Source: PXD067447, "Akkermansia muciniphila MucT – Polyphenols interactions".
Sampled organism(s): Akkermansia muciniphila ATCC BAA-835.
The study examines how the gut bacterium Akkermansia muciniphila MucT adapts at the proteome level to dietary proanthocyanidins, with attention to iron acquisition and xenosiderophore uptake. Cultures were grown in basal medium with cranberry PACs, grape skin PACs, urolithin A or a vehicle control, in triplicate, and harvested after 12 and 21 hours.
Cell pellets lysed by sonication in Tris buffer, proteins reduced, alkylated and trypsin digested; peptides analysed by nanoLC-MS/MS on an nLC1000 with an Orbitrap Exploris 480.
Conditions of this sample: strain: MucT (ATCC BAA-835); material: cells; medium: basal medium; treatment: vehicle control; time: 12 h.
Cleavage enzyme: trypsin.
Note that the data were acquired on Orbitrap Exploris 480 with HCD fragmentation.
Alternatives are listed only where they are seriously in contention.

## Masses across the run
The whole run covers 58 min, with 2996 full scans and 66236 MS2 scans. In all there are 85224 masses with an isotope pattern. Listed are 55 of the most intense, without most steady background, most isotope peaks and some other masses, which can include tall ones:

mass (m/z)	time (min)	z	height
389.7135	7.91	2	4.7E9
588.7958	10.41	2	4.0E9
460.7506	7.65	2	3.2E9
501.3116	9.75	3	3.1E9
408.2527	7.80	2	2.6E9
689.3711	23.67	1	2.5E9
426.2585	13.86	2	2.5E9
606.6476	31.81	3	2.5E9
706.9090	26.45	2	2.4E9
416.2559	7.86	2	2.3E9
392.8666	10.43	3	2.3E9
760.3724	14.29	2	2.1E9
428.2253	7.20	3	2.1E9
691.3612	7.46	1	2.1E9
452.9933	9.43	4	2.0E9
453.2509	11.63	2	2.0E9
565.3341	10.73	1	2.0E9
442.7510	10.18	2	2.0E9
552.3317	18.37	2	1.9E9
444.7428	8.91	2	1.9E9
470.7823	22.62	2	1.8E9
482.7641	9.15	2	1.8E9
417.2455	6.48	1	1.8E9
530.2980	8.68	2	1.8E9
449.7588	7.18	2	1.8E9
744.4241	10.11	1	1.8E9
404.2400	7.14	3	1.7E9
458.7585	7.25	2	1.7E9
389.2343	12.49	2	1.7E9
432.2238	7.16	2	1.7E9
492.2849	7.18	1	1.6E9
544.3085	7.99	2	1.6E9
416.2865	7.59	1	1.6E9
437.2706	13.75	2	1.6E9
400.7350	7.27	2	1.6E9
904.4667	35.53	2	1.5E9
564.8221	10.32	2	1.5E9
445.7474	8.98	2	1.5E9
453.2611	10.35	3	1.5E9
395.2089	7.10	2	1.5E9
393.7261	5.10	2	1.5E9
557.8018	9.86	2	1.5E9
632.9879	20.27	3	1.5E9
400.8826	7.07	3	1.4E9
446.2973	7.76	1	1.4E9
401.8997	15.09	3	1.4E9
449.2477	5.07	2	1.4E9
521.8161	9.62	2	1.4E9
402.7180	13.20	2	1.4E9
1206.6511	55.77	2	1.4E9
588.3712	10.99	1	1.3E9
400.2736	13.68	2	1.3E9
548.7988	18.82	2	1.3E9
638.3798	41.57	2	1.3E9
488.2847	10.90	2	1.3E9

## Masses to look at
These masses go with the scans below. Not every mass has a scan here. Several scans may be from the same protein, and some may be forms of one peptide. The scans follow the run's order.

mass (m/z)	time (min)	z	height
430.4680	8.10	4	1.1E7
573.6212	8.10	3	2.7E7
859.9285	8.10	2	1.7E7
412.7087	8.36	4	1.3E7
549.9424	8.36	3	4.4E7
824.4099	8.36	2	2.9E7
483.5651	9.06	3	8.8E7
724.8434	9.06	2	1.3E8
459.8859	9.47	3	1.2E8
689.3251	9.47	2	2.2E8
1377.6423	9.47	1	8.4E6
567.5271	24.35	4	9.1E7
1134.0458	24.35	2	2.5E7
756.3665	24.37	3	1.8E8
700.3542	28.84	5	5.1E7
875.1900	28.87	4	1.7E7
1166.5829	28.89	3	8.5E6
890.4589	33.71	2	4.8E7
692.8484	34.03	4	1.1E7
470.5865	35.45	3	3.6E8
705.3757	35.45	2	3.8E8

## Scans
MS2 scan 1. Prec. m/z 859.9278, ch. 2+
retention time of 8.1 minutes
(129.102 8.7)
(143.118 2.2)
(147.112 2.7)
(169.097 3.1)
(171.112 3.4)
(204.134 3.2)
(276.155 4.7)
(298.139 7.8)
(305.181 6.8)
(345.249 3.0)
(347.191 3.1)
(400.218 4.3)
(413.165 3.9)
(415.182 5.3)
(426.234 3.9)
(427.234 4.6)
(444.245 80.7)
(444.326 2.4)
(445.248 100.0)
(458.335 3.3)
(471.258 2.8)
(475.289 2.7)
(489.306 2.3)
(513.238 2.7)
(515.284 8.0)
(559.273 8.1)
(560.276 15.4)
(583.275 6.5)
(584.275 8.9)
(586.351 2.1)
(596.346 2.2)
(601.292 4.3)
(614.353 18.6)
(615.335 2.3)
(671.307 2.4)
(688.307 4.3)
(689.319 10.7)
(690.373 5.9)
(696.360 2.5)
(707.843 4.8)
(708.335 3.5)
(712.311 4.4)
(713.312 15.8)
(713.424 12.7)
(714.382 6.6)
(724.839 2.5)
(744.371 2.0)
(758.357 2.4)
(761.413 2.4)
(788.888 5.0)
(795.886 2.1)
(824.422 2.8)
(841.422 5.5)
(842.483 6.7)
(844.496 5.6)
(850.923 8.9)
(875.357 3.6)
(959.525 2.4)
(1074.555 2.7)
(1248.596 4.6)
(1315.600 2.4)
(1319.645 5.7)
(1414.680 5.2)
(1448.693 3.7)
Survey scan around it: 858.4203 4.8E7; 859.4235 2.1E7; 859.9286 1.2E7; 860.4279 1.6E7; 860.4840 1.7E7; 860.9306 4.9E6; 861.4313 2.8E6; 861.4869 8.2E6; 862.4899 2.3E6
ID: AAKEAC[Propionamide]DDGRGVAVTGK
Confidence in the match: highly likely
Source protein: succinate dehydrogenase (Amuc_0985, B2UQS9)
Marked peaks: 129.102 = y1-H2O, 147.112 = y1, 204.134 = y2, 305.181 = y3, 400.218 = b4, 471.258 = b5, 475.289 = y5, 614.353 = y7-NH3, 707.843 = b14++, 724.839 = y14++, 758.357 = b15++, 788.888 = y15++, 824.422 = y16++, 844.496 = y9, 850.923 = p-H2O++, 875.357 = b8, 959.525 = y10, 1074.555 = y11, 1248.596 = y12, 1315.600 = b13, 1319.645 = y13, 1414.680 = b14, 1448.693 = y14

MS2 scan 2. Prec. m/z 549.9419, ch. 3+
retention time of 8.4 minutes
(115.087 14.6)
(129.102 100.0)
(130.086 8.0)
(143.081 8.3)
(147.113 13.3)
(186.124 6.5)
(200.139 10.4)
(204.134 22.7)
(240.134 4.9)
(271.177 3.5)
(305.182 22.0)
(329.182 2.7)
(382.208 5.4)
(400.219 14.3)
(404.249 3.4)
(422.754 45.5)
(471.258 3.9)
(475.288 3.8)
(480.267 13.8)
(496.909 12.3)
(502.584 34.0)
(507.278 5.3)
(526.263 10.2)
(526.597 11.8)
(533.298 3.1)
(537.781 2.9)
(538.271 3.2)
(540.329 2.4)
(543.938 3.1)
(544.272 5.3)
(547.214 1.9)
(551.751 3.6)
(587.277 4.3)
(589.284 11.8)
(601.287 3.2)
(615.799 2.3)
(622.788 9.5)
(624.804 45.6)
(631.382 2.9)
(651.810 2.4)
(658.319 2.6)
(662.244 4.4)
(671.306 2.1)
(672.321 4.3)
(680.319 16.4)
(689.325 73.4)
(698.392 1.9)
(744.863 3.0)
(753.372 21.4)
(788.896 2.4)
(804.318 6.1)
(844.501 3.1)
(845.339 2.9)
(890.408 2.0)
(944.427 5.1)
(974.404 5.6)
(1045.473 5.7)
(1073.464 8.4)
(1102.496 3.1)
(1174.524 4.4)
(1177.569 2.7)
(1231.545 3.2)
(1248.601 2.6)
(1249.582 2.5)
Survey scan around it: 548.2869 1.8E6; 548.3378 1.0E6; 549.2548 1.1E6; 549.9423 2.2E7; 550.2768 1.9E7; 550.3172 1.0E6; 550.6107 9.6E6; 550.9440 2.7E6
Against scan 1, the neutral mass is about 71.04 Da lighter. The peaks in common include scan 1's b4, b5, y1, y2, y3, y5 and y9. Moved by the same mass, divided by the ion's charge: scan 1's b8 to 804.318, b14++ to 672.321, y12 to 1177.569, y13 to 1248.601, y14++ to 689.325.
ID: AAKEACDDGRGVAVTGK
Confidence in the match: almost certain
Source protein: succinate dehydrogenase (Amuc_0985, B2UQS9)
Marked peaks: 115.087 = a2, 129.102 = y1-H2O, 130.086 = y1-NH3, 143.081 = b2, 147.113 = y1, 186.124 = y2-H2O, 200.139 = int(AK), 204.134 = y2, 271.177 = b3, 305.182 = y3, 329.182 = int(AKE), 382.208 = b4-H2O, 400.219 = b4, 404.249 = y4, 422.754 = y9++, 471.258 = b5, 475.288 = y5, 480.267 = y10++, 502.584 = y15+++, 526.263 = y16+++, 526.597 = y16+++ M+1, 537.781 = y11++, 543.938 = p-H2O+++, 544.272 = p-NH3+++, 589.284 = y12++, 615.799 = y13-H2O++, 622.788 = b13++, 624.804 = y13++, 631.382 = y7, 672.321 = b14++, 680.319 = y14-H2O++, 689.325 = y14++, 744.863 = y15-NH3++, 753.372 = y15++, 788.896 = y16++, 804.318 = b8, 844.501 = y9, 1177.569 = y12, 1248.601 = y13

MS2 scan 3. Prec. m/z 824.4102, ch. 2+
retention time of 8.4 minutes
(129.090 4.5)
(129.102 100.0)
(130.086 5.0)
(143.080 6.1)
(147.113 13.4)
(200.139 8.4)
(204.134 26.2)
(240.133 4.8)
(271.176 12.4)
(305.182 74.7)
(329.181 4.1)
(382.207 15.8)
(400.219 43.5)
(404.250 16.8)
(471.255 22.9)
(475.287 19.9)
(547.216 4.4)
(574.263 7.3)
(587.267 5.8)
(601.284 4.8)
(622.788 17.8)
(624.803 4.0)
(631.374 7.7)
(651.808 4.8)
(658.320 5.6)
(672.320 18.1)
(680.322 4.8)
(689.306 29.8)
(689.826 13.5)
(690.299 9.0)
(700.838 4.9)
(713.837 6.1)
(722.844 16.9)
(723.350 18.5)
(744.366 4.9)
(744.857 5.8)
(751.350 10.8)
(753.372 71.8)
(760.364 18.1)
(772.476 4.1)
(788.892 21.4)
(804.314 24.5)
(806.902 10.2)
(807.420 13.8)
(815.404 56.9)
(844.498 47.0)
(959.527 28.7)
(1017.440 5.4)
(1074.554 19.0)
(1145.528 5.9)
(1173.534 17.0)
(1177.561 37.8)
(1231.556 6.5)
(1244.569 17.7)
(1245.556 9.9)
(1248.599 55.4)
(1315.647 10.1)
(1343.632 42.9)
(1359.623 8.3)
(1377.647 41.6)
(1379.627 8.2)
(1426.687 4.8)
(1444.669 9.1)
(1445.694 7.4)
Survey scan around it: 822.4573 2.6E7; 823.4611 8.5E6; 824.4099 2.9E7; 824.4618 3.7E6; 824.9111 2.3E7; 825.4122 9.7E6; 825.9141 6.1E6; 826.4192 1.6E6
The same neutral mass as scan 2, at another charge and at about the same time. Shared peaks include scan 2's y5, y7, y9, y12, y13, y13++, y15++ and y16++.
ID: AAKEACDDGRGVAVTGK
Confidence in the match: almost certain
Source protein: succinate dehydrogenase (Amuc_0985, B2UQS9)
Marked peaks: 129.102 = y1-H2O, 130.086 = y1-NH3, 143.080 = b2, 147.113 = y1, 200.139 = int(AK), 204.134 = y2, 271.176 = b3, 305.182 = y3, 329.181 = int(AKE), 382.207 = b4-H2O, 400.219 = b4, 404.250 = y4, 471.255 = b5, 475.287 = y5, 574.263 = b6, 587.267 = b12++, 622.788 = b13++, 624.803 = y13++, 631.374 = y7, 672.320 = b14++, 680.322 = y14-H2O++, 713.837 = b15-H2O++, 722.844 = b15++, 723.350 = b15++ M+1, 744.366 = y15-H2O++, 744.857 = y15-NH3++, 751.350 = b16++, 753.372 = y15++, 788.892 = y16++, 804.314 = b8, 815.404 = p-H2O++, 844.498 = y9, 959.527 = y10, 1017.440 = b10, 1074.554 = y11, 1145.528 = a12, 1173.534 = b12, 1177.561 = y12, 1244.569 = b13, 1248.599 = y13, 1315.647 = a14, 1343.632 = b14, 1359.623 = y14-H2O, 1377.647 = y14, 1426.687 = b15-H2O, 1444.669 = b15

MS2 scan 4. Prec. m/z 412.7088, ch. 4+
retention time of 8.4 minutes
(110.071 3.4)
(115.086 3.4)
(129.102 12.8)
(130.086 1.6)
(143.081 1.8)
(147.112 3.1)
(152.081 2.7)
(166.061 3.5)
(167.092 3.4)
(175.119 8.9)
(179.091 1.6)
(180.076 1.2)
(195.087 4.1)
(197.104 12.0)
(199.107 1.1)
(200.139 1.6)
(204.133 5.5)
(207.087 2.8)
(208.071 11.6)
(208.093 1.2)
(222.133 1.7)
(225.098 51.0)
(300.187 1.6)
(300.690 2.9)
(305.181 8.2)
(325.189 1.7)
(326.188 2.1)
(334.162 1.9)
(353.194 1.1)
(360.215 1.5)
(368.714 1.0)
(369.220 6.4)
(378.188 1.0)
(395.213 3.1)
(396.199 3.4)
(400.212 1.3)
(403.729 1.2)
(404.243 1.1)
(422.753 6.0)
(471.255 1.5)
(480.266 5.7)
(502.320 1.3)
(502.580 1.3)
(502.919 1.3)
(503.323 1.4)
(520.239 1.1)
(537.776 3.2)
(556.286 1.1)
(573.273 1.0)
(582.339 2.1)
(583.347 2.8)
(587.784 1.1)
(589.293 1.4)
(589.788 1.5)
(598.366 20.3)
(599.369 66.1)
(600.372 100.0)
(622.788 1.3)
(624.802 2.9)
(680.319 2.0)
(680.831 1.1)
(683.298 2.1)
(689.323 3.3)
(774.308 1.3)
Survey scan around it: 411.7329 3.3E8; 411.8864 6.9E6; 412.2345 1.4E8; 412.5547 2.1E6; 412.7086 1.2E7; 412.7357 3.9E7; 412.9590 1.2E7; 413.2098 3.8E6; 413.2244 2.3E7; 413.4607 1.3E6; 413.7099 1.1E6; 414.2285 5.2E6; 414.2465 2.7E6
The same neutral mass as scan 3, in a different charge state and at about the same time. The peaks in common include that scan's b4, b5, b13++, y1, y2, y3, y4 and y13++.
ID: AAKEACDDGRGVAVTGK
Confidence in the match: highly likely
Source protein: succinate dehydrogenase (Amuc_0985, B2UQS9)
Marked peaks: 115.086 = a2, 129.102 = y1-H2O, 130.086 = y1-NH3, 143.081 = b2, 147.112 = y1, 204.133 = y2, 305.181 = y3, 400.212 = b4, 404.243 = y4, 422.753 = y9++, 471.255 = b5, 480.266 = y10++, 502.580 = y15+++, 502.919 = y15+++ M+1, 537.776 = y11++, 622.788 = b13++, 624.802 = y13++, 680.319 = y14-H2O++, 689.323 = y14++

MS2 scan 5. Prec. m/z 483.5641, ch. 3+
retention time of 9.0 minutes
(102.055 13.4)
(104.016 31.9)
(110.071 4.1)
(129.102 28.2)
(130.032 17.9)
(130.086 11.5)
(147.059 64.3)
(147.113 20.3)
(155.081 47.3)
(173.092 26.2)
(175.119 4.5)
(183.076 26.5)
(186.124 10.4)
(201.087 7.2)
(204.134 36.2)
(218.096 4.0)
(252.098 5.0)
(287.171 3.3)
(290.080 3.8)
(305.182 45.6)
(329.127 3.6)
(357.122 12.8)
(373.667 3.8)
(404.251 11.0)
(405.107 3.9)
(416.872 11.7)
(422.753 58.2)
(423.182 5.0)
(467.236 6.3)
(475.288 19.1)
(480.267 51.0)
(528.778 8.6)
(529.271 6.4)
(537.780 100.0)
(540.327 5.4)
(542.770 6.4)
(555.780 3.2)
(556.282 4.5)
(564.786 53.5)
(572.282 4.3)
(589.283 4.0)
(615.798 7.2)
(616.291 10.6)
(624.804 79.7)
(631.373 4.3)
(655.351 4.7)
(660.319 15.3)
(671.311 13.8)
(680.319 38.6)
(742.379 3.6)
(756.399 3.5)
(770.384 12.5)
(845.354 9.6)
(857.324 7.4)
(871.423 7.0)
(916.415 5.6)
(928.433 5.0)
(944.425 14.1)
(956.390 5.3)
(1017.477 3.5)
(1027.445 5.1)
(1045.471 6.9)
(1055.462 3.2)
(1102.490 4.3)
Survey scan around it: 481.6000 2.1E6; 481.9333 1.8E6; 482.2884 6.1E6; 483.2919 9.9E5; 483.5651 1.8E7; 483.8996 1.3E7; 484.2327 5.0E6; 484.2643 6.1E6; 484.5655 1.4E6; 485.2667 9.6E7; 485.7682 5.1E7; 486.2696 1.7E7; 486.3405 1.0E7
Compared with scan 1, this peptide measures about 270.17 Da lighter. Shared peaks include that scan's y1, y2, y3 and y5. Moved by the same mass: that scan's b5 to 201.087 (b2 here).
ID: EAC[Propionamide]DDGRGVAVTGK
Confidence in the match: highly likely
Source protein: succinate dehydrogenase (Amuc_0985, B2UQS9)
Marked peaks: 102.055 = a1, 129.102 = y1-H2O, 130.086 = y1-NH3, 147.113 = y1, 173.092 = a2, 183.076 = b2-H2O, 186.124 = y2-H2O, 201.087 = b2, 204.134 = y2, 287.171 = y3-H2O, 290.080 = int(C[Propionamide]D), 305.182 = y3, 357.122 = b3-H2O, 404.251 = y4, 405.107 = int(C[Propionamide]DD), 416.872 = y12+++, 422.753 = y9++, 475.288 = y5, 480.267 = y10++, 528.778 = y11-H2O++, 529.271 = y11-NH3++, 537.780 = y11++, 615.798 = y12-H2O++, 616.291 = y12-NH3++, 624.804 = y12++, 631.373 = y7, 660.319 = y13++, 857.324 = b8-H2O, 956.390 = b9-H2O

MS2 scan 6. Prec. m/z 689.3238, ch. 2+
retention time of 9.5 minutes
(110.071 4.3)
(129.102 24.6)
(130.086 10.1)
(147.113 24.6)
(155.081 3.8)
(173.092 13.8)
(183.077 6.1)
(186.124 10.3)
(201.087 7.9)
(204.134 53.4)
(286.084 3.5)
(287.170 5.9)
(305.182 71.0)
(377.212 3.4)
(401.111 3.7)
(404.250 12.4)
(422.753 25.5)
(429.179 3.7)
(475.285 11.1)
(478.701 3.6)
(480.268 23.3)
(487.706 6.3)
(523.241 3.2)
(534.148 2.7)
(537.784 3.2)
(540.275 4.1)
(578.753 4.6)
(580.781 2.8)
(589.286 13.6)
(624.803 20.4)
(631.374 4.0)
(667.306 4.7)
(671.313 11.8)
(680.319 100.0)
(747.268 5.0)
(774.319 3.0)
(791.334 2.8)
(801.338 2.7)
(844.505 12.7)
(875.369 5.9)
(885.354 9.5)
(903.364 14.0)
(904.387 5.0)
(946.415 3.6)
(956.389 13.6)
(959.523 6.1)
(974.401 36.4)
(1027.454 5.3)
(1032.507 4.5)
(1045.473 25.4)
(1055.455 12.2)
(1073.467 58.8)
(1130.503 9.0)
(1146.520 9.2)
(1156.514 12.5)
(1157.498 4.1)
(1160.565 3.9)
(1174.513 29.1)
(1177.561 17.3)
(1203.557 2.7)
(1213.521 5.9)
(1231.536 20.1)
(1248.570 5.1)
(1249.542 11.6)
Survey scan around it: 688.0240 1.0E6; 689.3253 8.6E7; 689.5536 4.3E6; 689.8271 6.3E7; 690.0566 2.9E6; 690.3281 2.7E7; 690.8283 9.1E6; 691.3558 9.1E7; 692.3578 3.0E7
Compared with scan 5, this peptide measures about 71.04 Da lighter. The peaks in common include scan 5's y2, y3, y4, y5, y7, y9++, y10++ and y11++. Shifted by that mass, divided by the ion's charge: scan 5's y12++ to 589.286, y13++ to 624.803.
ID: EACDDGRGVAVTGK
Confidence in the match: almost certain
Source protein: succinate dehydrogenase (Amuc_0985, B2UQS9)
Marked peaks: 129.102 = y1-H2O, 130.086 = y1-NH3, 147.113 = y1, 173.092 = a2, 183.077 = b2-H2O, 186.124 = y2-H2O, 201.087 = b2, 204.134 = y2, 286.084 = b3-H2O, 287.170 = y3-H2O, 305.182 = y3, 401.111 = b4-H2O, 404.250 = y4, 422.753 = y9++, 475.285 = y5, 478.701 = b10-H2O++, 480.268 = y10++, 487.706 = b10++, 534.148 = b5, 537.784 = y11++, 578.753 = b12-H2O++, 589.286 = y12++, 624.803 = y13++, 631.374 = y7, 680.319 = p-H2O++, 747.268 = b7, 844.505 = y9, 875.369 = a9, 885.354 = b9-H2O, 903.364 = b9, 956.389 = b10-H2O, 959.523 = y10, 974.401 = b10, 1045.473 = a11, 1055.455 = b11-H2O, 1073.467 = b11, 1146.520 = a12, 1156.514 = b12-H2O, 1157.498 = b12-NH3, 1174.513 = b12, 1177.561 = y12, 1213.521 = b13-H2O, 1231.536 = b13

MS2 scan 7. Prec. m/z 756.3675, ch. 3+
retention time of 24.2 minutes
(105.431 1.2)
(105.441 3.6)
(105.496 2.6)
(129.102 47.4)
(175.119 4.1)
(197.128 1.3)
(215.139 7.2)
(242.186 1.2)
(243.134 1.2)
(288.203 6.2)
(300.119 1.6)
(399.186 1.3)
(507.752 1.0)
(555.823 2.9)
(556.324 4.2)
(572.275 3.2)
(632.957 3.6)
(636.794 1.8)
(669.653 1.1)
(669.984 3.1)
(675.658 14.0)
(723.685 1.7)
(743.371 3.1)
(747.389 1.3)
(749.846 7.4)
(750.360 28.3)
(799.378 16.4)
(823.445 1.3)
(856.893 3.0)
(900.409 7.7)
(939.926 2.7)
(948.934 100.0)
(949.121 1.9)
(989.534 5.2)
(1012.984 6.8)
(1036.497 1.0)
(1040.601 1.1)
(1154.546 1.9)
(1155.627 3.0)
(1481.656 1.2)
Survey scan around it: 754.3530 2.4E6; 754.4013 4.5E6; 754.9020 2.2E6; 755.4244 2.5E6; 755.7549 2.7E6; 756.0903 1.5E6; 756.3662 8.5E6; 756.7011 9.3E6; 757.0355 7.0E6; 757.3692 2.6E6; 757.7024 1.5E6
ID: EIKPSDVPEEERDYYLER
Confidence in the match: almost certain
Source protein: succinate dehydrogenase (Amuc_0985, B2UQS9)
Marked peaks: 175.119 = y1, 197.128 = int(VP), 215.139 = a2, 242.186 = int(IK), 243.134 = b2, 300.119 = int(PSD), 399.186 = int(PSDV), 507.752 = y7++, 572.275 = y8++, 632.957 = y15+++, 636.794 = y9++, 675.658 = y16+++, 743.371 = y5, 749.846 = y11++, 750.360 = p-H2O+++, 799.378 = y12++, 856.893 = y13++, 900.409 = y14++, 939.926 = y15-H2O++, 948.934 = y15++, 1012.984 = y16++, 1481.656 = y11-NH3

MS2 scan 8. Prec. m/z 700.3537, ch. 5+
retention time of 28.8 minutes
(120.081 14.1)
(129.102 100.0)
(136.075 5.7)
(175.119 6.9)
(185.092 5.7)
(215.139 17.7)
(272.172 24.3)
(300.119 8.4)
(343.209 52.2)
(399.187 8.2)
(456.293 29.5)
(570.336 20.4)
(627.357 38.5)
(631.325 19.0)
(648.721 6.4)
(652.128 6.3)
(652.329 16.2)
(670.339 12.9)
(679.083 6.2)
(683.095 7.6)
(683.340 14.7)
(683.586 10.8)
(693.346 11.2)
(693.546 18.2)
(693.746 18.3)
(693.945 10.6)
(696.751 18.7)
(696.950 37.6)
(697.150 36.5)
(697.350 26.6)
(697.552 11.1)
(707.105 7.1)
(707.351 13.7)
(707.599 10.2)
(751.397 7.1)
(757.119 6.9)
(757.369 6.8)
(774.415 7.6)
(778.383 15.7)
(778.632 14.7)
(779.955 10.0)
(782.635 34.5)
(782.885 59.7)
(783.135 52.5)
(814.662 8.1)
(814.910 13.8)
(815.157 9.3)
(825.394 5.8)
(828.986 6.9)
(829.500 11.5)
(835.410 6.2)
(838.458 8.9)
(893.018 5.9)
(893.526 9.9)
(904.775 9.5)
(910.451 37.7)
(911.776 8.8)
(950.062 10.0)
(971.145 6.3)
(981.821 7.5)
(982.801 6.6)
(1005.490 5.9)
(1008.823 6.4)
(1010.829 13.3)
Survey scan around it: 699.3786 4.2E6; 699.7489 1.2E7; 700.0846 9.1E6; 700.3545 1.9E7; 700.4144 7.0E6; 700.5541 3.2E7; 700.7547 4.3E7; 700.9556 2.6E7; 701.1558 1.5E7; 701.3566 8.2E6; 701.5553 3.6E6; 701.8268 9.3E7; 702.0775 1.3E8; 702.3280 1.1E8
ID: EIKPSDVPEEERDYYLERKYPSFGNLAPR
Confidence in the match: highly likely
Source protein: succinate dehydrogenase (Amuc_0985, B2UQS9)
Marked peaks: 120.081 = F immonium, 136.075 = Y immonium, 175.119 = y1, 215.139 = a2, 272.172 = y2, 300.119 = int(PSD), 343.209 = y3, 399.187 = int(PSDV), 456.293 = y4, 570.336 = y5, 627.357 = y6, 652.329 = b6-H2O, 670.339 = b6, 696.751 = p-H2O^5, 696.950 = p-NH3^5, 697.150 = p-NH3^5 M+1, 697.350 = p-NH3^5 M+2, 697.552 = p-NH3^5 M+3, 751.397 = b7-H2O, 910.451 = y22+++, 981.821 = y24+++, 1010.829 = y25+++

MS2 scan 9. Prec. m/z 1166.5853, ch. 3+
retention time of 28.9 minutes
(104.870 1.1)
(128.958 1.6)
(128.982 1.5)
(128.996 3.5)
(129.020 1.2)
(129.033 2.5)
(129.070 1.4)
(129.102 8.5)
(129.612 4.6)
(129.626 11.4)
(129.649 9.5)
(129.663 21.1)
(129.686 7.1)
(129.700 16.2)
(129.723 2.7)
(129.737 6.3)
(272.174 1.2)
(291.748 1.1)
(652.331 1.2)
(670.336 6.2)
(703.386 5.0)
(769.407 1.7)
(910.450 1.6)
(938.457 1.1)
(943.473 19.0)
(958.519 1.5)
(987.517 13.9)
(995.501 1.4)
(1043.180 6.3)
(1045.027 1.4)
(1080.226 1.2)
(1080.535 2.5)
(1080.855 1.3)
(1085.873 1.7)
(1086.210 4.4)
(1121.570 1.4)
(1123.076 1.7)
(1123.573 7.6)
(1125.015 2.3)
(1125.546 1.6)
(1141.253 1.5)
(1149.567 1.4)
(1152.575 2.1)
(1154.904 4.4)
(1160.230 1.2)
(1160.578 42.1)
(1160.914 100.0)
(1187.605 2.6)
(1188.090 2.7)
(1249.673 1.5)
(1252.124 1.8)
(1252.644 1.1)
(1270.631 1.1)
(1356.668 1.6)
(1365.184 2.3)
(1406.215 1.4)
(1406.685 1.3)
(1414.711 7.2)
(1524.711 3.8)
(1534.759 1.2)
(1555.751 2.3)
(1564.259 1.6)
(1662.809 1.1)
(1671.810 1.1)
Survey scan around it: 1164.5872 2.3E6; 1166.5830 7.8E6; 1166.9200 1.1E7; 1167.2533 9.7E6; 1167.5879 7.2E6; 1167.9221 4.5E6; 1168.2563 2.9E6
Compared with scan 7, this peptide measures about 1230.65 Da heavier. Shifted by that mass, divided by the ion's charge: scan 7's y7++ to 1123.076 (y18++ here), y8++ to 1187.605 (y19++ here), y9++ to 1252.124 (y20++ here), y11++ to 1365.184 (y22++ here), y12++ to 1414.711 (y23++ here).
ID: EIKPSDVPEEERDYYLERKYPSFGNLAPR
Confidence in the match: highly likely
Source protein: succinate dehydrogenase (Amuc_0985, B2UQS9)
Marked peaks: 272.174 = y2, 652.331 = b6-H2O, 670.336 = b6, 703.386 = y12++, 769.407 = b7, 958.519 = y9, 987.517 = y16++, 995.501 = b9, 1043.180 = y26+++, 1045.027 = y17++, 1085.873 = y27+++, 1086.210 = y27+++ M+1, 1121.570 = y10, 1123.076 = y18++, 1123.573 = y28+++, 1160.578 = p-H2O+++, 1160.914 = p-NH3+++, 1187.605 = y19++, 1249.673 = y11, 1252.124 = y20++, 1270.631 = b20++, 1356.668 = y22-NH3++, 1365.184 = y22++, 1406.215 = y23-NH3++, 1414.711 = y23++, 1524.711 = b13, 1555.751 = y26-NH3++, 1564.259 = y26++

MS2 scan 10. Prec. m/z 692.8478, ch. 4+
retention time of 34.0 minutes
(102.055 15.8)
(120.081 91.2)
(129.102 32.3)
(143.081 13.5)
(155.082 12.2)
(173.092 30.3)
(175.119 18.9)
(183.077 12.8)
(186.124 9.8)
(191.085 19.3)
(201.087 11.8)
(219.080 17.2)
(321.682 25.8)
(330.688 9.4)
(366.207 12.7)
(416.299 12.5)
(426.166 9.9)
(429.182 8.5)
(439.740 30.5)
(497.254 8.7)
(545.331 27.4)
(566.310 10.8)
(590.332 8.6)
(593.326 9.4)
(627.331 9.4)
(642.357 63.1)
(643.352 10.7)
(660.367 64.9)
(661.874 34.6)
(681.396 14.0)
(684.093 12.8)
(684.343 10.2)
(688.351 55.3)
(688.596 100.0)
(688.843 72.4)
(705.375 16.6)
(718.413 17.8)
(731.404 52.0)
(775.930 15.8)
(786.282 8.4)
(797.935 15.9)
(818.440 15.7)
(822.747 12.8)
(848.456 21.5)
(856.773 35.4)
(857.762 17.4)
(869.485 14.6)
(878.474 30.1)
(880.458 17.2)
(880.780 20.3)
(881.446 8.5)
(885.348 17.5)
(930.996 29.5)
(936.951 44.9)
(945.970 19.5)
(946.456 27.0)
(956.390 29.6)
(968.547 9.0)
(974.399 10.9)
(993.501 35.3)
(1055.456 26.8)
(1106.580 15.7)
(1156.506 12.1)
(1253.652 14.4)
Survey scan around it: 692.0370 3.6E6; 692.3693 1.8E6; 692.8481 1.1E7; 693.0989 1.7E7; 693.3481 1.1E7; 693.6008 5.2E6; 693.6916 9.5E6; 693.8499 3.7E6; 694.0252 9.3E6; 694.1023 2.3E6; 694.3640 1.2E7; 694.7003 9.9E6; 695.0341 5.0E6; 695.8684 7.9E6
ID: EACDDGRGVAVTGKGVFLDFADEIKR
Confidence in the match: almost certain
Source protein: succinate dehydrogenase (Amuc_0985, B2UQS9)
Marked peaks: 102.055 = a1, 120.081 = F immonium, 173.092 = a2, 175.119 = y1, 183.077 = b2-H2O, 186.124 = int(GK), 201.087 = b2, 321.682 = y5-H2O++, 330.688 = y5++, 366.207 = y6++, 416.299 = y3, 439.740 = y7++, 497.254 = y8++, 627.331 = y10++, 642.357 = y5-H2O, 660.367 = y5, 688.351 = p-H2O++++, 688.596 = p-NH3++++, 688.843 = p-NH3++++ M+1, 705.375 = y12++, 731.404 = y6, 786.282 = b8-H2O, 797.935 = y14++, 848.456 = y15++, 856.773 = y24+++, 878.474 = y7, 885.348 = b9-H2O, 936.951 = b19-H2O++, 956.390 = b10-H2O, 974.399 = b10, 993.501 = y8, 1055.456 = b11-H2O, 1106.580 = y9, 1156.506 = b12-H2O, 1253.652 = y10

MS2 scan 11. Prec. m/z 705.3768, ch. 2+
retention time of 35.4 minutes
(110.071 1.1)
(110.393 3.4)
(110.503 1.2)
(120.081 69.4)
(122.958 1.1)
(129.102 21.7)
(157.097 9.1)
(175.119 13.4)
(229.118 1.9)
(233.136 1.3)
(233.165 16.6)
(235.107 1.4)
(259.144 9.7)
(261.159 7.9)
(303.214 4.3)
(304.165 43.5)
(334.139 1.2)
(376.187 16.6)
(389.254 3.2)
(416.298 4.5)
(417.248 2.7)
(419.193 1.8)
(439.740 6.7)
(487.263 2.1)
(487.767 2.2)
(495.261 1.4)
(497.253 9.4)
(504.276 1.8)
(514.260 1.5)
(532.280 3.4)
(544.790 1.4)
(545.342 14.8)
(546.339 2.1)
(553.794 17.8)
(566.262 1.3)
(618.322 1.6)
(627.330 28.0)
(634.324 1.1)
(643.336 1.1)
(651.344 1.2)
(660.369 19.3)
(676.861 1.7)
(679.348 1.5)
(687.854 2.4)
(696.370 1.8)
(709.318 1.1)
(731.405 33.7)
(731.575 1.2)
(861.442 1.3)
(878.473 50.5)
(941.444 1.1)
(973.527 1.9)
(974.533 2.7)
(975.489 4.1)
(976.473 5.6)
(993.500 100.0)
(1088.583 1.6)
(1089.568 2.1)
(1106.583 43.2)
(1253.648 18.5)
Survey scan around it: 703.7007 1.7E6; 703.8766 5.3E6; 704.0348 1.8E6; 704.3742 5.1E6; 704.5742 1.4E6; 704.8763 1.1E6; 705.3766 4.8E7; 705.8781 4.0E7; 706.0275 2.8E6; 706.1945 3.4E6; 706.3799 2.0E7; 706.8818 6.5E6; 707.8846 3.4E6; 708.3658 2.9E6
Against scan 10, this peptide measures about 1358.62 Da lighter. Shared peaks include that scan's y6, y7, y7++, y8, y8++, y9, y10 and y10++.
ID: GVFLDFADEIKR
Confidence in the match: almost certain
Source protein: succinate dehydrogenase (Amuc_0985, B2UQS9)
Marked peaks: 120.081 = F immonium, 129.102 = a2, 157.097 = b2, 175.119 = y1, 229.118 = int(LD), 233.165 = int(FL-CO), 261.159 = int(FL), 303.214 = y2, 304.165 = b3, 334.139 = int(DFA), 376.187 = int(FLD), 389.254 = a4, 416.298 = y3, 417.248 = b4, 439.740 = y7++, 497.253 = y8++, 532.280 = b5, 544.790 = y9-H2O++, 545.342 = y4, 553.794 = y9++, 618.322 = b11++, 627.330 = y10++, 643.336 = y5-NH3, 660.369 = y5, 676.861 = y11++, 679.348 = b6, 696.370 = p-H2O++, 731.405 = y6, 861.442 = y7-NH3, 878.473 = y7, 975.489 = y8-H2O, 976.473 = y8-NH3, 993.500 = y8, 1088.583 = y9-H2O, 1106.583 = y9, 1253.648 = y10

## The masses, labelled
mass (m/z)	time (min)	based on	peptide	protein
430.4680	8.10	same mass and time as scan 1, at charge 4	AAKEAC[Propionamide]DDGRGVAVTGK	succinate dehydrogenase (B2UQS9)
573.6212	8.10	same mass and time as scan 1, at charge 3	AAKEAC[Propionamide]DDGRGVAVTGK	succinate dehydrogenase (B2UQS9)
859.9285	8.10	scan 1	AAKEAC[Propionamide]DDGRGVAVTGK	succinate dehydrogenase (B2UQS9)
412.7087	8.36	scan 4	AAKEACDDGRGVAVTGK	succinate dehydrogenase (B2UQS9)
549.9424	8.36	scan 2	AAKEACDDGRGVAVTGK	succinate dehydrogenase (B2UQS9)
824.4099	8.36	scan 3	AAKEACDDGRGVAVTGK	succinate dehydrogenase (B2UQS9)
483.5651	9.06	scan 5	EAC[Propionamide]DDGRGVAVTGK	succinate dehydrogenase (B2UQS9)
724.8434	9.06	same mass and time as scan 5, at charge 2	EAC[Propionamide]DDGRGVAVTGK	succinate dehydrogenase (B2UQS9)
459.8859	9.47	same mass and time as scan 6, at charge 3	EACDDGRGVAVTGK	succinate dehydrogenase (B2UQS9)
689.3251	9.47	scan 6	EACDDGRGVAVTGK	succinate dehydrogenase (B2UQS9)
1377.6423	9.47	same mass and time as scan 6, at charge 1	EACDDGRGVAVTGK	succinate dehydrogenase (B2UQS9)
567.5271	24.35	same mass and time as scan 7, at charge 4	EIKPSDVPEEERDYYLER	succinate dehydrogenase (B2UQS9)
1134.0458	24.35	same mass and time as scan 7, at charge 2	EIKPSDVPEEERDYYLER	succinate dehydrogenase (B2UQS9)
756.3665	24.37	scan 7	EIKPSDVPEEERDYYLER	succinate dehydrogenase (B2UQS9)
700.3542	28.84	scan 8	EIKPSDVPEEERDYYLERKYPSFGNLAPR	succinate dehydrogenase (B2UQS9)
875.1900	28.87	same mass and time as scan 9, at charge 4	EIKPSDVPEEERDYYLERKYPSFGNLAPR	succinate dehydrogenase (B2UQS9)
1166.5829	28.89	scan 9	EIKPSDVPEEERDYYLERKYPSFGNLAPR	succinate dehydrogenase (B2UQS9)
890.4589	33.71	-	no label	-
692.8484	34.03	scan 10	EACDDGRGVAVTGKGVFLDFADEIKR	succinate dehydrogenase (B2UQS9)
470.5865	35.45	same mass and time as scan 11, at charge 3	GVFLDFADEIKR	succinate dehydrogenase (B2UQS9)
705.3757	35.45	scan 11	GVFLDFADEIKR	succinate dehydrogenase (B2UQS9)

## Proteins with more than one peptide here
- Scans 1, 2, 3, 4, 5, 6, 7, 8, 9, 10 and 11: 6 peptides of succinate dehydrogenase (Amuc_0985, B2UQS9). These scans cover residues 317-345 and 351-379 of its 652 residues.